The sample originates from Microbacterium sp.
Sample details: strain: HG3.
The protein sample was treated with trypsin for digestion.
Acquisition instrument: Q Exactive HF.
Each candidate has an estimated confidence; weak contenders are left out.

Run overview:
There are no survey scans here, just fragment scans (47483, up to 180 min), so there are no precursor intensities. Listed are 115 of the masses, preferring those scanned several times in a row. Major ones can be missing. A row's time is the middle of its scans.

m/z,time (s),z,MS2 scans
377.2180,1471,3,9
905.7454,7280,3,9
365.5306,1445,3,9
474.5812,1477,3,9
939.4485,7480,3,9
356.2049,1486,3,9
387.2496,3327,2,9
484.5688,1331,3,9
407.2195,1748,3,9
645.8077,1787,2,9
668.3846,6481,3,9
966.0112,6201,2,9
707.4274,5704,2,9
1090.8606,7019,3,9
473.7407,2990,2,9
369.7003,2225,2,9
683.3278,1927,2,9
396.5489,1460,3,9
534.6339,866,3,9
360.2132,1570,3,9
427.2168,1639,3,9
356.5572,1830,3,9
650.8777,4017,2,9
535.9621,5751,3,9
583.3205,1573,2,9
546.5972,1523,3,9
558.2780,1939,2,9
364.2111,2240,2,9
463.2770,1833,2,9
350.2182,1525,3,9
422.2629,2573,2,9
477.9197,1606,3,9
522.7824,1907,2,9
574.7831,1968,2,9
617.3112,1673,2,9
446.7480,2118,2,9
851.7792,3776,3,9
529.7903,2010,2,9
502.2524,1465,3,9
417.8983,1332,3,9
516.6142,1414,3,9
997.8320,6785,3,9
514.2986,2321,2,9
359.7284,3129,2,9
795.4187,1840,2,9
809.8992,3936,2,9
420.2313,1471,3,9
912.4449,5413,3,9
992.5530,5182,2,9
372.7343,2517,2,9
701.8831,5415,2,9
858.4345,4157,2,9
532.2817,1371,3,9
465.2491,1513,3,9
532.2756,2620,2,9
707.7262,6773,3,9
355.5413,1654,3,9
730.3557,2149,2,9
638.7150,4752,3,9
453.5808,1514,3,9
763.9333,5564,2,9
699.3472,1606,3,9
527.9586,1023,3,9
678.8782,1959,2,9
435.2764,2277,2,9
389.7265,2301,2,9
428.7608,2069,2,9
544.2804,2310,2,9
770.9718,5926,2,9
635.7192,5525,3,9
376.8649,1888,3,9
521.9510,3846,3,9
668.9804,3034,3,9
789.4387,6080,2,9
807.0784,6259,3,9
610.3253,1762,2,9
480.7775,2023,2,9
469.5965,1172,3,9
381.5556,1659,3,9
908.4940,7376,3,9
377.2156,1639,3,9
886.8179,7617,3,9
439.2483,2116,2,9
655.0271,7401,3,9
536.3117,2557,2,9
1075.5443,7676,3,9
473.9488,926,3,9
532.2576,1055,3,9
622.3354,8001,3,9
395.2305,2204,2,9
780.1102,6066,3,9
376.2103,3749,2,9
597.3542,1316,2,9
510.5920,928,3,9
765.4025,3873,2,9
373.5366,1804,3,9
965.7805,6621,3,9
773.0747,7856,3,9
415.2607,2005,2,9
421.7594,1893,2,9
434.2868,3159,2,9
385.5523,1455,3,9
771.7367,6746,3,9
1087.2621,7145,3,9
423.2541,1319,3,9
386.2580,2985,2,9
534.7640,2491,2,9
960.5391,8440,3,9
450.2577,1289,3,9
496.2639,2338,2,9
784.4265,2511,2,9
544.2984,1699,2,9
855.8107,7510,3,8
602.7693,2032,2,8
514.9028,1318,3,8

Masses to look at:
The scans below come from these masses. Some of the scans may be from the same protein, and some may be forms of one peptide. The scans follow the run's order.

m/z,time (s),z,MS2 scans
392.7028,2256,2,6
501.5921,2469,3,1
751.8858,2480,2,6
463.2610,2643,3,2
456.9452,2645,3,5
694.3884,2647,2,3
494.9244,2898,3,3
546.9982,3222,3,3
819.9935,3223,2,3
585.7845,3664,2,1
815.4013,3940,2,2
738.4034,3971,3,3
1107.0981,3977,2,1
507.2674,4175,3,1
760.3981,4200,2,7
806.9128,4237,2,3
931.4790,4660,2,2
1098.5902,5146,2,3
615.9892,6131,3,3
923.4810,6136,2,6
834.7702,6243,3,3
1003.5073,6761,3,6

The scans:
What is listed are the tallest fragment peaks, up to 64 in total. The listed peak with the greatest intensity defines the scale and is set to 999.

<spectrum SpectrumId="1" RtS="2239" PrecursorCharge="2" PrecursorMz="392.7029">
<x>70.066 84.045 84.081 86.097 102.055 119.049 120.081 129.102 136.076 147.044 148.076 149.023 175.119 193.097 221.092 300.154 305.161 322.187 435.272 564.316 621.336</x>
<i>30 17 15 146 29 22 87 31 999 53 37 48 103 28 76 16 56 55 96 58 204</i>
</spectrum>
Matched peaks: none made
Peptide: none found

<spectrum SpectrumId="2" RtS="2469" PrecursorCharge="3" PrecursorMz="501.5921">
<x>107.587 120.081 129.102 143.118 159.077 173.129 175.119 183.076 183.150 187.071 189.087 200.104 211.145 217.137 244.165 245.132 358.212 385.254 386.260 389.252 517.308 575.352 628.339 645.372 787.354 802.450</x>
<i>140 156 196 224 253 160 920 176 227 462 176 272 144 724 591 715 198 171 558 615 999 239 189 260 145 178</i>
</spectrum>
Matched peaks: y4+ (517.308), y1+ (175.119), a2+ (217.137), b2+ (245.132), y3+ (389.252), internal GE (187.071), internal AQ (200.104), y5+ (645.372), internal GE-CO (159.077), b3+ (358.212), y5-NH3+ (628.339), b7+ (787.354)
Peptide: MLIQGEDAQQTIR 99%
From: Ribonuclease E (MLI01_09690, A0A4Y4B779, Microbacterium maritypicum)

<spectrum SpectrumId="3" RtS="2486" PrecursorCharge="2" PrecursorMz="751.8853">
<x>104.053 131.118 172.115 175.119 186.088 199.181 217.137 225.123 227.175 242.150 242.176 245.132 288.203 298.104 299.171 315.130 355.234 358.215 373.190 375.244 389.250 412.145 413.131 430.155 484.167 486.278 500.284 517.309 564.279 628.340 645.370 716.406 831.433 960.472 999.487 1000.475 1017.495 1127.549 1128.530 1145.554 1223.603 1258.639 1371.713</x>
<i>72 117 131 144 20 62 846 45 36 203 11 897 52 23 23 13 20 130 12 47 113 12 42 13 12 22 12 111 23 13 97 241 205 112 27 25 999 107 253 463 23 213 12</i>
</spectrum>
Same neutral mass as scan 2, at another charge and at about the same time. Recurring here: scan 2's b2+, b3+, y1+, y3+, y4+ and y5+.
Matched peaks: y9+ (1017.495), b2+ (245.132), a2+ (217.137), y10+ (1145.554), y10-NH3+ (1128.530), y6+ (716.406), y11+ (1258.639), y7+ (831.433), internal IQ (242.150), y1+ (175.119), b3+ (358.215), y3+ (389.250), y8+ (960.472), y4+ (517.309), y10-H2O+ (1127.549), y5+ (645.370), Imm-M (104.053), internal LI-CO (199.181), y2+ (288.203), internal LI (227.175), y9-H2O+ (999.487), y9-NH3+ (1000.475), internal IQG (299.171), y10-H2O++ (564.279), b4+ (486.278), internal LIQ (355.234), internal QG (186.088), y5-NH3+ (628.340), internal QGE (315.130), internal QGED (430.155), y4-NH3+ (500.284), y12+ (1371.713)
Peptide: MLIQGEDAQQTIR 99%
From: Ribonuclease E (MLI01_09690, A0A4Y4B779, Microbacterium maritypicum)

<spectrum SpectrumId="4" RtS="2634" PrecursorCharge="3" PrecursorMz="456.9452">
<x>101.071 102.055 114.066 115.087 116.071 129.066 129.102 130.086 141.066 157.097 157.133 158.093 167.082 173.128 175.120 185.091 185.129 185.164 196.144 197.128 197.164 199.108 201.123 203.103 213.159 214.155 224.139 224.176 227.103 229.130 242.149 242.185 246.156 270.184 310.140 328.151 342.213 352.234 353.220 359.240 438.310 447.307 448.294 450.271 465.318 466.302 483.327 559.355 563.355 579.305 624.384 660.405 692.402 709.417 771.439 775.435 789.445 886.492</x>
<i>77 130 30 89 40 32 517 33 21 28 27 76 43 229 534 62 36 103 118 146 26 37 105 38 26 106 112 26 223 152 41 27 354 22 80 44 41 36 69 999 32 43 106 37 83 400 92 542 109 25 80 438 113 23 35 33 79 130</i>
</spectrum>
Matched peaks: y3+ (359.240), y5+ (559.355), y1+ (175.120), y6+ (660.405), b4-NH3+ (466.302), y2+ (246.156), internal TV-CO (173.128), internal PE (227.103), y2-NH3+ (229.130), Imm-E (102.055), y8+ (886.492), b6-NH3+ (692.402), b2-H2O+ (224.139), b5-NH3+ (563.355), a2+ (214.155), internal TV (201.123), internal VI-CO (185.164), b4+ (483.327), b4-H2O+ (465.318), internal PET-H2O (310.140), y7+ (789.445), a1+ (101.071), y1-NH3+ (158.093), b3-NH3+ (353.220), internal TT-H2O (185.091), internal PET (328.151), b2+ (242.149), y3-NH3+ (342.213), internal TT (203.103), internal PE-CO (199.108), b3-H2O+ (352.234), internal IA (185.129), y7-H2O+ (771.439), internal LK (242.185), internal IA-CO (157.133), internal VI (213.159), b6+ (709.417)
Peptide: QLKLPETTVIAR 99%

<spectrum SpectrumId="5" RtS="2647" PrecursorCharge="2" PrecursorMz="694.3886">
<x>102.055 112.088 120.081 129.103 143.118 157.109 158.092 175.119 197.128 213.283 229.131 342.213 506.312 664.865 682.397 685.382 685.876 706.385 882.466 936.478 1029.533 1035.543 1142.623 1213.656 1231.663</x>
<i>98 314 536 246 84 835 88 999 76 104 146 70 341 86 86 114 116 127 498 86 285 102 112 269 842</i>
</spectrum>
Matched peaks: y1+ (175.119), y11+ (1231.663), y1-H2O+ (157.109), Imm-F (120.081), b8+ (882.466), y4+ (506.312), Imm-R-NH3 (112.088), b9+ (1029.533), b11+ (1213.656), y2-NH3+ (229.131), y6+ (706.385), precursor-NH3++ (685.876), precursor-H2O++ (685.382), b10+ (1142.623), y9+ (1035.543), Imm-E (102.055), y1-NH3+ (158.092), y8+ (936.478), b6+ (682.397), internal PV (197.128), y3-NH3+ (342.213)
Peptide: RPVVTEAEFLAR 99%
From: Ribonuclease E (MLI01_09690, A0A4Y4B779, Microbacterium maritypicum)

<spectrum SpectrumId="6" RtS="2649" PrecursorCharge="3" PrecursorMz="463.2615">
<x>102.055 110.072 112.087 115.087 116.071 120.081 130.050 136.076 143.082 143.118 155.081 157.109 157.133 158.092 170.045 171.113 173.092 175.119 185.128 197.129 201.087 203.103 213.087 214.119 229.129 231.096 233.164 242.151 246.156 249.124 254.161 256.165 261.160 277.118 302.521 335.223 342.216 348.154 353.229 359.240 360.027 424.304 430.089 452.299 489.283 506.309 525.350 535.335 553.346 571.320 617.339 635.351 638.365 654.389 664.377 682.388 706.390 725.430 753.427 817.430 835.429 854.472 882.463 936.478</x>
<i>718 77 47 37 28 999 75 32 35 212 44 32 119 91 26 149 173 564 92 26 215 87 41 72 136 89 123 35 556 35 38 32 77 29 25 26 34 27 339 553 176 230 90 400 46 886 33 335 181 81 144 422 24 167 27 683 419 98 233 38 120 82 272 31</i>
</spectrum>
Same neutral mass as scan 5, in a different charge state and at about the same time. The peaks in common include that scan's b6+, b8+, y1+, y4+, y6+ and y8+.
Matched peaks: Imm-F (120.081), y4+ (506.309), Imm-E (102.055), b6+ (682.388), y1+ (175.119), y2+ (246.156), y3+ (359.240), y5+ (635.351), y6+ (706.390), b4+ (452.299), b3+ (353.229), b5-H2O+ (535.335), b8+ (882.463), b7+ (753.427), a4+ (424.304), internal EA (201.087), b5+ (553.346), internal EA-CO (173.092), a6+ (654.389), y5-H2O+ (617.339), y2-NH3+ (229.129), internal FL-CO (233.164), y7+ (835.429), internal LA-CO (157.133), a7+ (725.430), internal LA (185.128), y1-NH3+ (158.092), internal TE (231.096), internal TE-CO (203.103), a8+ (854.472), internal FL (261.160), Imm-R-NH3 (112.087), y4-NH3+ (489.283), internal TE-H2O (213.087), b2+ (254.161), internal EF-CO (249.124), y3-NH3+ (342.216), a5+ (525.350), y1-H2O+ (157.109), y8+ (936.478), internal EF (277.118), internal AEF (348.154), b6-H2O+ (664.377), internal PV (197.129), b3-H2O+ (335.223)
Peptide: RPVVTEAEFLAR 99%
From: Ribonuclease E (MLI01_09690, A0A4Y4B779, Microbacterium maritypicum)

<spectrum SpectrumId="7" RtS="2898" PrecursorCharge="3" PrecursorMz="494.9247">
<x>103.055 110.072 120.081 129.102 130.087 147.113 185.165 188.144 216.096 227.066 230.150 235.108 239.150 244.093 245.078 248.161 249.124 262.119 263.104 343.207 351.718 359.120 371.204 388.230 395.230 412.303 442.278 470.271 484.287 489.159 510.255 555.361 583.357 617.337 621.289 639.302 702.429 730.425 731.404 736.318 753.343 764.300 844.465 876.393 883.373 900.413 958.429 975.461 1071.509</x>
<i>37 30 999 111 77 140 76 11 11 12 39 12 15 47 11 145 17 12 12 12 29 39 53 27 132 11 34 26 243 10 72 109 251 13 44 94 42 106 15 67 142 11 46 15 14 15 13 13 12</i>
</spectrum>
Matched peaks: Imm-F (120.081), b5+ (583.357), b4+ (484.287), y2+ (248.161), y6+ (753.343), y1+ (147.113), y3+ (395.230), y1-H2O+ (129.102), a5+ (555.361), b6+ (730.425), y5+ (639.302), y1-NH3+ (130.087), a2+ (185.165), y4+ (510.255), y6-NH3+ (736.318), internal VRD (371.204), internal NE (244.093), b7+ (844.465), y5-H2O+ (621.289), a6+ (702.429), y2-H2O+ (230.150), internal NED (359.120), internal VRDV (470.271), internal FT (249.124), y7+ (900.413), b9-NH3+ (1071.509), internal FN (262.119), internal DF (263.104), internal DF-CO (235.108), internal ED-H2O (227.066), internal NE-CO (216.096), internal ED (245.078)
Peptide: IVRDVFNEDFTK 99%
From: Ribonuclease E (MLI01_09690, A0A4Y4B779, Microbacterium maritypicum)

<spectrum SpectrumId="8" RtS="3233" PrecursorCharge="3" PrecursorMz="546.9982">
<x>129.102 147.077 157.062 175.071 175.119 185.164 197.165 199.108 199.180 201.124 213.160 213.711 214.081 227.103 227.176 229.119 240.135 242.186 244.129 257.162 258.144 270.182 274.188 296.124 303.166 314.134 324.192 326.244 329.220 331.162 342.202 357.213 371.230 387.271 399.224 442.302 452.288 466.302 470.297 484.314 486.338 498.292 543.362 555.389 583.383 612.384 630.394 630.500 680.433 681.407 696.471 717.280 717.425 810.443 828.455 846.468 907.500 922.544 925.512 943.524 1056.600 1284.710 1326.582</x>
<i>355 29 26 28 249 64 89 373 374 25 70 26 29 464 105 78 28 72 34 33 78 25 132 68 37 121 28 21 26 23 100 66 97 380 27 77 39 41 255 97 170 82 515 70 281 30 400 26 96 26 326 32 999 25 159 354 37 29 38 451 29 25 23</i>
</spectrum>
Matched peaks: y7+ (717.425), y5+ (543.362), internal PE (227.103), y9+ (943.524), y6+ (630.394), y3+ (387.271), a2+ (199.180), internal PE-CO (199.108), y8+ (846.468), b6+ (696.471), b5+ (583.383), internal LKEV (470.297), y1+ (175.119), y4+ (486.338), y8-H2O+ (828.455), y2+ (274.188), internal PES (314.134), b2+ (227.176), internal EVL (342.202), internal LKE (371.230), b4+ (484.314), internal KE (258.144), internal EV (229.119), internal LK (242.186), internal VL (213.160), a5+ (555.389), internal PES-H2O (296.124), internal KEV (357.213), internal VL-CO (185.164), b4-H2O+ (466.302), y9-H2O+ (925.512), internal SGV (244.129), y2-NH3+ (257.162), y6-H2O+ (612.384), internal SS-CO (147.077), y10+ (1056.600), internal KE-H2O (240.135), internal EVL-H2O (324.192), internal SS (175.071), internal SS-H2O (157.062), internal GVI (270.182), y12+ (1284.710), internal EV-CO (201.124), internal SSGV (331.162)
Peptide: ILKEVLPESSGVIVR 99%
From: Ribonuclease E (MLI01_09690, A0A4Y4B779, Microbacterium maritypicum)

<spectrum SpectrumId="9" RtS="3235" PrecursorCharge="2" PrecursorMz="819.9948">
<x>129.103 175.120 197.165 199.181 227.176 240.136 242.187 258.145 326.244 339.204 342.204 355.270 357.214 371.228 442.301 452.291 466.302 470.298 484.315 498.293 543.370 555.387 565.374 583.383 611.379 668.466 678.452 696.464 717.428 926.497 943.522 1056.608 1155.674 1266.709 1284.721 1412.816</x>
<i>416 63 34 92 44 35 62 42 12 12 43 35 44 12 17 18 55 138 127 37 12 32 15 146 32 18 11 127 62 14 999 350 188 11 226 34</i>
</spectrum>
The same neutral mass as scan 8, in a different charge state and at about the same time. The peaks in common include scan 8's b4+, b5+, b6+, y1+, y7+, y9+, y10+ and y12+.
Matched peaks: y9+ (943.522), y10+ (1056.608), y12+ (1284.721), y11+ (1155.674), b5+ (583.383), internal LKEV (470.298), b6+ (696.464), b4+ (484.315), a2+ (199.181), y1+ (175.120), internal LK (242.187), y7+ (717.428), b4-H2O+ (466.302), b2+ (227.176), internal KEV (357.214), internal EVL (342.204), internal KE (258.145), internal KE-H2O (240.136), b3+ (355.270), y13+ (1412.816), a5+ (555.387), b5-H2O+ (565.374), y9-NH3+ (926.497), internal LKE (371.228), internal KEV-H2O (339.204), y12-H2O+ (1266.709), b6-H2O+ (678.452)
Peptide: ILKEVLPESSGVIVR 99%
From: Ribonuclease E (MLI01_09690, A0A4Y4B779, Microbacterium maritypicum)

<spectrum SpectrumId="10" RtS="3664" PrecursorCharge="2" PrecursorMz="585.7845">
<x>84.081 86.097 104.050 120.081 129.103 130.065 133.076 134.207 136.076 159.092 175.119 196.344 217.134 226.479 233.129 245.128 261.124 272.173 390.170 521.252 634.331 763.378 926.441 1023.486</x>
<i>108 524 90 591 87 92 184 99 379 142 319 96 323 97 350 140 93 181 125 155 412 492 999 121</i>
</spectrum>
Matched peaks: y8+ (926.441), Imm-F (120.081), Imm-L/I (86.097), y7+ (763.378), y6+ (634.331), Imm-Y (136.076), a2+ (217.134), y1+ (175.119), y5+ (521.252), b2+ (245.128), y9+ (1023.486), y5++ (261.124), Imm-M (104.050)
Peptide: FPYELSAGMR 99%
From: ATP-binding cassette domain-containing protein (NMQ05_07975, A0ACD4BA43, Microbacterium maritypicum)

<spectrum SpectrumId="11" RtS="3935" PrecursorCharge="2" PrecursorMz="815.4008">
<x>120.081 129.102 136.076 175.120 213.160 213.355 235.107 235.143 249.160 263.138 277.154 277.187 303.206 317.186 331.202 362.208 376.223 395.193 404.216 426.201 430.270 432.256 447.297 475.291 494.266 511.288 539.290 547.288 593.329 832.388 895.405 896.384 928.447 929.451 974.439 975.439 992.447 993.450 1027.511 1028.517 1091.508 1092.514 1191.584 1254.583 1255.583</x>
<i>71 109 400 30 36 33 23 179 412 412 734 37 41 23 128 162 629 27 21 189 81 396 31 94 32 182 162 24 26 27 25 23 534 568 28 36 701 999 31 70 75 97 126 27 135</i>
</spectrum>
Matched peaks: b2+ (277.154), y10+ (992.447), b3+ (376.223), y10-CH4SO+ 13C (929.451), y10-CH4SO+ (928.447), a2+ (249.160), internal VY (263.138), Imm-Y (136.076), y4+ (432.256), internal VY-CO (235.143), b4+ (539.290), internal VYV (362.208), b12+ (1255.583), y11+ 13C (1092.514), internal LVYV (475.291), y11+ (1091.508), internal LV (213.160), y10-NH3+ (975.439), y1+ (175.120), y10-H2O+ (974.439), y12+ (1254.583), y9+ (895.405), y5+ (547.288)
Peptide: YLVYVPGGSM(+15.99)N(+0.98)GISR 90%
From: Ribonuclease E (MLI01_09690, A0A4Y4B779, Microbacterium maritypicum)

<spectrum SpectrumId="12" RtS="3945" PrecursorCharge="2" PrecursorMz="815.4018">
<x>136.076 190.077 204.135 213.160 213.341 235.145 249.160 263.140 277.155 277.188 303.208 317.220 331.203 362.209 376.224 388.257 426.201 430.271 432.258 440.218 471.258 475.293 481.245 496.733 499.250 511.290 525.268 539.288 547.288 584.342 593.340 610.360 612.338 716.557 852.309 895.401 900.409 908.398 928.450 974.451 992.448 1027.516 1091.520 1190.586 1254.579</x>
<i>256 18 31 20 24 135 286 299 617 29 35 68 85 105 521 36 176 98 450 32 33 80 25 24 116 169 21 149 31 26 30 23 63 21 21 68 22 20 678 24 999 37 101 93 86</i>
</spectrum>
The same precursor as scan 11 and at about the same time. The peaks in common include that scan's b3+, b4+, y4+, y5+, y9+, y10+, y11+ and y12+.
Matched peaks: y10+ (992.448), y10-CH4SO+ (928.450), b2+ (277.155), b3+ (376.224), y4+ (432.258), internal VY (263.140), a2+ (249.160), Imm-Y (136.076), a4+ (511.290), b4+ (539.288), internal VY-CO (235.145), internal VYV (362.209), y11+ (1091.520), y12-CH4SO+ (1190.586), y12+ (1254.579), internal LVYV (475.293), y9+ (895.401), y11-CH4SO+ (1027.516), y5+ (547.288), y10++ (496.733), y10-H2O+ (974.451), internal LV (213.160)
Peptide: YLVYVPGGSM(+15.99)N(+0.98)GISR 90%
From: Ribonuclease E (MLI01_09690, A0A4Y4B779, Microbacterium maritypicum)

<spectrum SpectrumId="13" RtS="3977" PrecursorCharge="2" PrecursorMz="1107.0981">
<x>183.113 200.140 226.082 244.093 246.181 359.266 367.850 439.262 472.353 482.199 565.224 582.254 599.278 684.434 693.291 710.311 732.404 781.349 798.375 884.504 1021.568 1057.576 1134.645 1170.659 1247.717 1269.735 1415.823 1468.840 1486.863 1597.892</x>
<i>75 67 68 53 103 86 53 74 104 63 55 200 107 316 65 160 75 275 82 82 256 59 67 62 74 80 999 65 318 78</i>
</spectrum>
Matched peaks: y13+ (1415.823), y14+ (1486.863), y6+ (684.434), b7-NH3+ (781.349), y9+ (1021.568), b5-NH3+ (582.254), b6-NH3+ (710.311), b5+ (599.278), y4+ (472.353), y2+ (246.181), y3+ (359.266), b7+ (798.375), y8+ (884.504), y15-NH3+ (1597.892), internal EN-H2O (226.082), y10+ (1134.645), a2+ (200.140), y14-H2O+ (1468.840), internal EN (244.093)
Peptide: QVENQQAPALLHAEPDLLVK 99%
From: Ribonuclease E (MLI01_09690, A0A4Y4B779, Microbacterium maritypicum)

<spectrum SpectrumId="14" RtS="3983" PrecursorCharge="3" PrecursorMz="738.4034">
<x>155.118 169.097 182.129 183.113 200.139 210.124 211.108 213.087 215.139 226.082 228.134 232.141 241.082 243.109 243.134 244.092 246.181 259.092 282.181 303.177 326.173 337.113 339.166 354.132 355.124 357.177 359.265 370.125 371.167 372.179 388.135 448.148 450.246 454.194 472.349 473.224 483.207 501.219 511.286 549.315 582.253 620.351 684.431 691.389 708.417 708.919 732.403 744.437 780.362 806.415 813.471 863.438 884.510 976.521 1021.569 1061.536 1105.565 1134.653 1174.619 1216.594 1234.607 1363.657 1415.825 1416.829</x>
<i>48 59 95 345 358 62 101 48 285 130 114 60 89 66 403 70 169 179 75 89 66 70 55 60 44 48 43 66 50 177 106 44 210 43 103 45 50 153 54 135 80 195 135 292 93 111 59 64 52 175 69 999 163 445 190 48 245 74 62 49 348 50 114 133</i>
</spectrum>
Same neutral mass as scan 13, at another charge and at about the same time. Recurring here: that scan's y2+, y3+, y4+, y6+, y8+, y9+, y10+ and y13+.
Matched peaks: a2+ (200.139), y9+ (1021.569), y2+ (246.181), y8+ (884.510), y6+ (684.431), y13+ 13C (1416.829), y13+ (1415.825), b2+ (228.134), y13++ 13C (708.919), y4+ (472.349), b2-NH3+ (211.108), y13++ (708.417), b5-NH3+ (582.253), internal PAL (282.181), y10+ (1134.653), y7+ (813.471), internal PDL (326.173), b11-H2O+ (1174.619), b2-H2O+ (210.124), precursor-H2O+++ (732.403), b3-H2O+ (339.166), y9++ (511.286), b7-H2O+ (780.362), internal NQQ (371.167), b3+ (357.177), b10-H2O+ (1061.536), b4-NH3+ (454.194), y3+ (359.265)
Peptide: QVENQQAPALLHAEPDLLVK 99%
From: Ribonuclease E (MLI01_09690, A0A4Y4B779, Microbacterium maritypicum)
Likely co-fragmented peptide: IEEELGDAAVFAGR [z=2] - y2+ (232.141), b2+ (243.134), y3+ (303.177), b3+ (372.179), y4+ (450.246), b4+ (501.219), y5+ (549.315), y6+ (620.351), y7+ (691.389), y8+ (806.415), y9+ (863.438), y10+ (976.521), y11+ (1105.565), y12+ (1234.607), y13+ (1363.657)

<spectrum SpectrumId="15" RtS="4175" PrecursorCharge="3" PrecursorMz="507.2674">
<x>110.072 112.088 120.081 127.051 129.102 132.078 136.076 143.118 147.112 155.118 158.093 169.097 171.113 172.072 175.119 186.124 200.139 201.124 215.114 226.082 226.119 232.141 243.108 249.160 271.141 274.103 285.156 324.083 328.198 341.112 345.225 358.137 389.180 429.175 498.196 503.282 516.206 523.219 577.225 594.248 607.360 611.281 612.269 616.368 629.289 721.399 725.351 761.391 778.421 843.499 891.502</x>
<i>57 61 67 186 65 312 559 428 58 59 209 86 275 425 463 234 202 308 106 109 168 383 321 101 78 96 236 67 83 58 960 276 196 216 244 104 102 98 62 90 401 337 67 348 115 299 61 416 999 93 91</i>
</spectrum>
Matched peaks: y7+ (778.421), y3+ (345.225), Imm-Y (136.076), y1+ (175.119), internal IG-CO (143.118), internal GN (172.072), y7-NH3+ (761.391), y5+ (607.360), y2+ (232.141), b6-H2O+ (611.281), b2+ (243.108), internal SL (201.124), y6+ (721.399), b3+ (358.137), internal IG (171.113), b5-H2O+ (498.196), internal IGN (285.156), b4+ (429.175), y1-NH3+ (158.093), b6+ (629.289), b2-NH3+ (226.082), a2+ (215.114), b5+ (516.206), internal DAS (274.103), y8+ (891.502), y3-NH3+ (328.198), internal GNV (271.141), b6-NH3+ (612.269), Imm-R-NH3 (112.088), b7-NH3+ (725.351), b3-NH3+ (341.112)
Peptide: NQDASLIGNVYLGR 99%
From: Ribonuclease E (MLI01_09690, A0A4Y4B779, Microbacterium maritypicum)

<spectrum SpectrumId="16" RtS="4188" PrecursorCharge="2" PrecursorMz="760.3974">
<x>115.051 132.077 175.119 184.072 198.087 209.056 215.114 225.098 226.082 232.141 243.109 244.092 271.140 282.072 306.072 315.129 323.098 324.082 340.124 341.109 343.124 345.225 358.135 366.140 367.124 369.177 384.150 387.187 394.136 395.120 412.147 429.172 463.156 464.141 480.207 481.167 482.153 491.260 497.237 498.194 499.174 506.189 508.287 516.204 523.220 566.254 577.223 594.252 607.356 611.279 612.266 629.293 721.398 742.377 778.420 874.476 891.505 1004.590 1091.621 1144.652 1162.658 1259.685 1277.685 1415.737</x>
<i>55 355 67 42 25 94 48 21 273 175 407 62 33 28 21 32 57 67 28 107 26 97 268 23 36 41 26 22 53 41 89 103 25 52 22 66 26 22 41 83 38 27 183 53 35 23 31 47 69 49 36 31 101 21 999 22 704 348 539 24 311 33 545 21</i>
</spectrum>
Same neutral mass as scan 15, in a different charge state and at about the same time. Shared peaks include that scan's b6+, y1+, y2+, y3+, y5+, y6+, y7+ and y8+.
Matched peaks: y7+ (778.420), y8+ (891.505), y12+ (1277.685), y10+ (1091.621), b2+ (243.109), y9+ (1004.590), y11+ (1162.658), b2-NH3+ (226.082), b3+ (358.135), y4+ (508.287), y2+ (232.141), b3-NH3+ (341.109), b4+ (429.172), y6+ (721.398), y3+ (345.225), b4-NH3+ (412.147), b5-H2O+ (498.194), y5+ (607.356), y1+ (175.119), internal QD (244.092), b5+ (516.204), b6-H2O+ (611.279), a2+ (215.114), b5-NH3+ (499.174), b6-NH3+ (612.266), y12-H2O+ (1259.685), internal GNV (271.140), internal QDA (315.129), b6+ (629.293), b3-H2O+ (340.124), y11-H2O+ (1144.652), y8-NH3+ (874.476), y4-NH3+ (491.260), internal DASL (387.187), b7+ (742.377), b2-H2O+ (225.098)
Peptide: NQDASLIGNVYLGR 99%
From: Ribonuclease E (MLI01_09690, A0A4Y4B779, Microbacterium maritypicum)

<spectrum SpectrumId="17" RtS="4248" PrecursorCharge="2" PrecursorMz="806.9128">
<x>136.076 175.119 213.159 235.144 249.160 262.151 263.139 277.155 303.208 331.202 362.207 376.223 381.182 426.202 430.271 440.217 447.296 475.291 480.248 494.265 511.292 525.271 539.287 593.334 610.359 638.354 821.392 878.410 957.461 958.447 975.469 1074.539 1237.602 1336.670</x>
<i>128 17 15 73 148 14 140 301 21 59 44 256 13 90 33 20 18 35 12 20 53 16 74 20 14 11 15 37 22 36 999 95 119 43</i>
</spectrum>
Compared with scan 11, the neutral mass is about 16.98 Da lighter. Recurring here: that scan's b2+, b3+, b4+ and y1+. Shifted by that mass: scan 11's y9+ to 878.410, y10+ to 975.469, y11+ to 1074.539, y12+ to 1237.602.
Matched peaks: y10+ (975.469), b2+ (277.155), b3+ (376.223), a2+ (249.160), internal VY (263.139), Imm-Y (136.076), y12+ (1237.602), y11+ (1074.539), b4+ (539.287), internal VY-CO (235.144), a4+ (511.292), internal VYV (362.207), y13+ (1336.670), y9+ (878.410), y10-NH3+ (958.447), internal LVYV (475.291), y10-H2O+ (957.461), y1+ (175.119), internal LV (213.159), y8+ (821.392), y2+ (262.151), a5+ (610.359), b5+ (638.354)
Peptide: YLVYVPGGSMNGISR 99%
From: Ribonuclease E (MLI01_09690, A0A4Y4B779, Microbacterium maritypicum)

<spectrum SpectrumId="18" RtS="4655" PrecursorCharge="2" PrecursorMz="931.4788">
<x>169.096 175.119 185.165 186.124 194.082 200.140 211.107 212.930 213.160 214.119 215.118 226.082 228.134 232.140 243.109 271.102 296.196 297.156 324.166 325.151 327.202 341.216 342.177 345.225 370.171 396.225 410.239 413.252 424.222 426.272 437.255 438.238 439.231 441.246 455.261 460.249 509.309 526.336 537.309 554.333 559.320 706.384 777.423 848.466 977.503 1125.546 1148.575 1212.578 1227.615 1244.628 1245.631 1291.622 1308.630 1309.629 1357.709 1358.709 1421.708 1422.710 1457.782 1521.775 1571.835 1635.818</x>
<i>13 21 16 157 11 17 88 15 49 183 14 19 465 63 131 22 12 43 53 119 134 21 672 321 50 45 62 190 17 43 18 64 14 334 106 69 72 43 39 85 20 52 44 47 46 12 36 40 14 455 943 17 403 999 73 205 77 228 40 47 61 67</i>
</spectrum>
Matched peaks: b3+ (342.177), b2+ (228.134), y12-CH4SO+ (1244.628), y12+ (1308.630), b4+ (441.246), y3+ (345.225), a4+ (413.252), internal NVL (327.202), b3-NH3+ (325.151), internal QNVL (455.261), b2-NH3+ (211.107), b5+ (554.333), y13+ (1421.708), y13-CH4SO+ (1357.709), y4+ (460.249), y2+ (232.140), b3-H2O+ (324.166), y6+ (706.384), y8+ (848.466), y9+ (977.503), y7+ (777.423), a5+ (526.336), b5-NH3+ (537.309), y1+ (175.119), y5+ (559.320), a2+ (200.140), b4-NH3+ (424.222)
Peptide: VQNVLPSM(+15.99)EAAFVDIGR 99%
From: Ribonuclease E (MLI01_09690, A0A4Y4B779, Microbacterium maritypicum)

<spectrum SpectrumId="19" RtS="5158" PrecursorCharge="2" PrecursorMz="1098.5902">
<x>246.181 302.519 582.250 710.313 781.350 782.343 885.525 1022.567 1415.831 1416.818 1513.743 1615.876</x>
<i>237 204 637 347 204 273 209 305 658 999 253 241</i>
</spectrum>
Against scan 13, this peptide measures about 17.02 Da lighter. Shared peaks include that scan's y2+ and y13+. Shifted by that mass: that scan's b5+ to 582.250, b7+ to 781.350.
Matched peaks: y13+ (1415.831), b5+ (582.250), b6+ (710.313), y2+ (246.181), b7+ (781.350)
Peptide: (-17.03)-QVENQQAPALLHAEPDLLVK 60%
From: Ribonuclease E (MLI01_09690, A0A4Y4B779, Microbacterium maritypicum), if the peptide is right

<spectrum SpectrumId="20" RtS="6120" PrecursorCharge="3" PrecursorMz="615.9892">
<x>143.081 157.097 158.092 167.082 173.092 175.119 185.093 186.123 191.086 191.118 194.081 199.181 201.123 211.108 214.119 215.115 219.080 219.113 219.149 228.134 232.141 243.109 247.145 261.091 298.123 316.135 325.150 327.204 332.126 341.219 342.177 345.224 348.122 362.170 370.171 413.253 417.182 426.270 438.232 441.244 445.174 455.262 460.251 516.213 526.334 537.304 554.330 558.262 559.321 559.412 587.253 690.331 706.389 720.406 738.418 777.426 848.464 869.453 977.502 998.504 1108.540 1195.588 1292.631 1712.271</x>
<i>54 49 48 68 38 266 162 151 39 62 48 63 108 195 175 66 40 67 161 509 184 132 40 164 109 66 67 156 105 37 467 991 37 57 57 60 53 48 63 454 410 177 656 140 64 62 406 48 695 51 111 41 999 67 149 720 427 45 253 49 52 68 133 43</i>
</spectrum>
Relative to scan 18, the neutral mass is about 16.00 Da lighter. Shared peaks include that scan's y2+, y3+, y4+, y5+, y6+, y7+, y8+ and y9+. Shifted by that mass: that scan's y12+ to 1292.631.
Matched peaks: y6+ (706.389), y3+ (345.224), y7+ (777.426), y5+ (559.321), y4+ (460.251), b2+ (228.134), b3+ (342.177), b4+ (441.244), y8+ (848.464), internal PSME (445.174), b5+ (554.330), y1+ (175.119), y9+ (977.502), b2-NH3+ (211.108), y2+ (232.141), internal QNVL (455.262), internal NV (214.119), internal ME (261.091), internal PS (185.093), internal FV-CO (219.149), internal NVL (327.204), internal NV-CO (186.123), b7+ (738.418), internal PSMEA (516.213), y12+ (1292.631), internal QN (243.109), internal PSMEAA (587.253), internal PSM-H2O (298.123), internal MEA (332.126), internal PS-H2O (167.082), y11+ (1195.588), internal AF (219.113), b3-NH3+ (325.150), b7-H2O+ (720.406), internal PSM (316.135), y2-NH3+ (215.115), a5+ (526.334), internal AF-CO (191.118), b5-NH3+ (537.304), a4+ (413.253), internal FVD (362.170), internal AA (143.081), y10+ (1108.540), b9+ (998.504), internal PS-CO (157.097), y1-NH3+ (158.092), b8+ (869.453), internal FV (247.145), internal SM (219.080), internal SM-CO (191.086), internal SME (348.122)
Peptide: VQNVLPSMEAAFVDIGR 99%
From: Ribonuclease E (MLI01_09690, A0A4Y4B779, Microbacterium maritypicum)

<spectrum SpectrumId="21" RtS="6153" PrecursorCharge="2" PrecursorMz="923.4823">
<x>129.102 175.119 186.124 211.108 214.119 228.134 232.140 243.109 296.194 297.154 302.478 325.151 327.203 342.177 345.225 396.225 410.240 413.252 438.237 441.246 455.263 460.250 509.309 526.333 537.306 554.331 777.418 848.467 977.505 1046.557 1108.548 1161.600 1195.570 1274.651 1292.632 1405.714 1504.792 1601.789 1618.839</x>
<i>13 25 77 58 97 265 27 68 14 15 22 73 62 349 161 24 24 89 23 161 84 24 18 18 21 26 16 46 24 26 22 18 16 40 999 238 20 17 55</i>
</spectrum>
Same neutral mass as scan 20, at another charge. Shared peaks include that scan's y2+, y3+, y4+, y8+, y9+, y10+, y11+ and y12+.
Matched peaks: y12+ (1292.632), b3+ (342.177), b2+ (228.134), y13+ (1405.714), y3+ (345.225), b4+ (441.246), internal NV (214.119), a4+ (413.252), internal QNVL (455.263), internal NV-CO (186.124), b3-NH3+ (325.151), internal QN (243.109), internal NVL (327.203), b2-NH3+ (211.108), y15+ (1618.839), y8+ (848.467), y2+ (232.140), b5+ (554.331), y1+ (175.119), y4+ (460.250), y9+ (977.505), y10+ (1108.548), b5-NH3+ (537.306), y14+ (1504.792), a5+ (526.333), y15-NH3+ (1601.789), y11+ (1195.570)
Peptide: VQNVLPSMEAAFVDIGR 99%
From: Ribonuclease E (MLI01_09690, A0A4Y4B779, Microbacterium maritypicum)

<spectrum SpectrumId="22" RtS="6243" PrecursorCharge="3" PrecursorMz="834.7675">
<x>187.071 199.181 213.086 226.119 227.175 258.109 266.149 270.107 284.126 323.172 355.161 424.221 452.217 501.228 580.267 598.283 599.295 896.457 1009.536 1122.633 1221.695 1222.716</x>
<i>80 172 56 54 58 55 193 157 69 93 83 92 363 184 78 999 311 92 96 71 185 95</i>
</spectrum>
Matched peaks: y7+ (598.283), internal PPA (266.149), b11+ (1221.695), y6+ (501.228), a2+ (199.181), internal GPD (270.107), b9+ (1009.536), internal PPAG (323.172), b8+ (896.457), internal PAGE (355.161), internal DA (187.071), y7-H2O+ (580.267), b10+ (1122.633), b2+ (227.175), internal PD (213.086), y3-H2O+ (258.109), internal PAG (226.119)
Peptide: ILDAAQFHILVTEGPDALPPAGEGA 90%

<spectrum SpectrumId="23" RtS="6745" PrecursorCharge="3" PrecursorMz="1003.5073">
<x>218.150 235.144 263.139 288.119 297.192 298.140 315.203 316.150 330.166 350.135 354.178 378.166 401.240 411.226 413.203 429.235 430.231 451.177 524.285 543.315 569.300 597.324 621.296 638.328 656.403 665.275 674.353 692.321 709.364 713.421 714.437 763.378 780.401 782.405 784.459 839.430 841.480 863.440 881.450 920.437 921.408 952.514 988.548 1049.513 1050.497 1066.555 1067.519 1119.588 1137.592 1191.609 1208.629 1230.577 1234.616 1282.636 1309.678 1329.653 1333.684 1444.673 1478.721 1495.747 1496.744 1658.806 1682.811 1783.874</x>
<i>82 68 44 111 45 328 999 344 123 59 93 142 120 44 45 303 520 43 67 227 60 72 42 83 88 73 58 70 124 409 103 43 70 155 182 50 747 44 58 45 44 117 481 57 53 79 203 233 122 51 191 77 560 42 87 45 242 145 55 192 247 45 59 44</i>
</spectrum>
Matched peaks: b16+ 13C (1496.744), b12-H2O+ (1119.588), b16+ (1495.747), b13+ (1208.629), b12+ (1137.592), b10+ (952.514), b12++ (569.300), b16-NH3+ (1478.721), b13-NH3+ (1191.609), b9+ (839.430)
Peptide: VGEPTGAARLANAMVGALGGDGGALTPGEAATR 60%

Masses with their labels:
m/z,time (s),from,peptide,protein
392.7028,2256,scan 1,no label,-
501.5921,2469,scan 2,MLIQGEDAQQTIR,Ribonuclease E (A0A4Y4B779)
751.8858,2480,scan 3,MLIQGEDAQQTIR,Ribonuclease E (A0A4Y4B779)
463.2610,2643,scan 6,RPVVTEAEFLAR,Ribonuclease E (A0A4Y4B779)
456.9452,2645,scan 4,QLKLPETTVIAR,-
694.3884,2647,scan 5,RPVVTEAEFLAR,Ribonuclease E (A0A4Y4B779)
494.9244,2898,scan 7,IVRDVFNEDFTK,Ribonuclease E (A0A4Y4B779)
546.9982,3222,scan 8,ILKEVLPESSGVIVR,Ribonuclease E (A0A4Y4B779)
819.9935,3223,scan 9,ILKEVLPESSGVIVR,Ribonuclease E (A0A4Y4B779)
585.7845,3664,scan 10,FPYELSAGMR,ATP-binding cassette domain-containing protein (A0ACD4BA43)
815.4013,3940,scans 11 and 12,YLVYVPGGSM(+15.99)N(+0.98)GISR,Ribonuclease E (A0A4Y4B779)
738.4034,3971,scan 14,QVENQQAPALLHAEPDLLVK,Ribonuclease E (A0A4Y4B779)
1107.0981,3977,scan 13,QVENQQAPALLHAEPDLLVK,Ribonuclease E (A0A4Y4B779)
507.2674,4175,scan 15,NQDASLIGNVYLGR,Ribonuclease E (A0A4Y4B779)
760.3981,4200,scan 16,NQDASLIGNVYLGR,Ribonuclease E (A0A4Y4B779)
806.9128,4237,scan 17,YLVYVPGGSMNGISR,Ribonuclease E (A0A4Y4B779)
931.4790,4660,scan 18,VQNVLPSM(+15.99)EAAFVDIGR,Ribonuclease E (A0A4Y4B779)
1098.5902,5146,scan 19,(-17.03)-QVENQQAPALLHAEPDLLVK (uncertain),"Ribonuclease E (A0A4Y4B779), if the peptide is right"
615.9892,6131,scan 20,VQNVLPSMEAAFVDIGR,Ribonuclease E (A0A4Y4B779)
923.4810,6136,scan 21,VQNVLPSMEAAFVDIGR,Ribonuclease E (A0A4Y4B779)
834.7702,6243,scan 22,ILDAAQFHILVTEGPDALPPAGEGA,-
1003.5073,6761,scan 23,VGEPTGAARLANAMVGALGGDGGALTPGEAATR (uncertain),-

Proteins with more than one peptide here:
- Scans 2, 3, 5, 6, 7, 8, 9, 11, 12, 13, 14, 15, 16, 17, 18, 20 and 21: 8 peptides of Ribonuclease E (MLI01_09690, A0A4Y4B779, Microbacterium maritypicum). These scans cover residues 279-290, 325-355, 416-430, 443-457 and 485-529 of its 871 residues. Scan 19 may belong here too.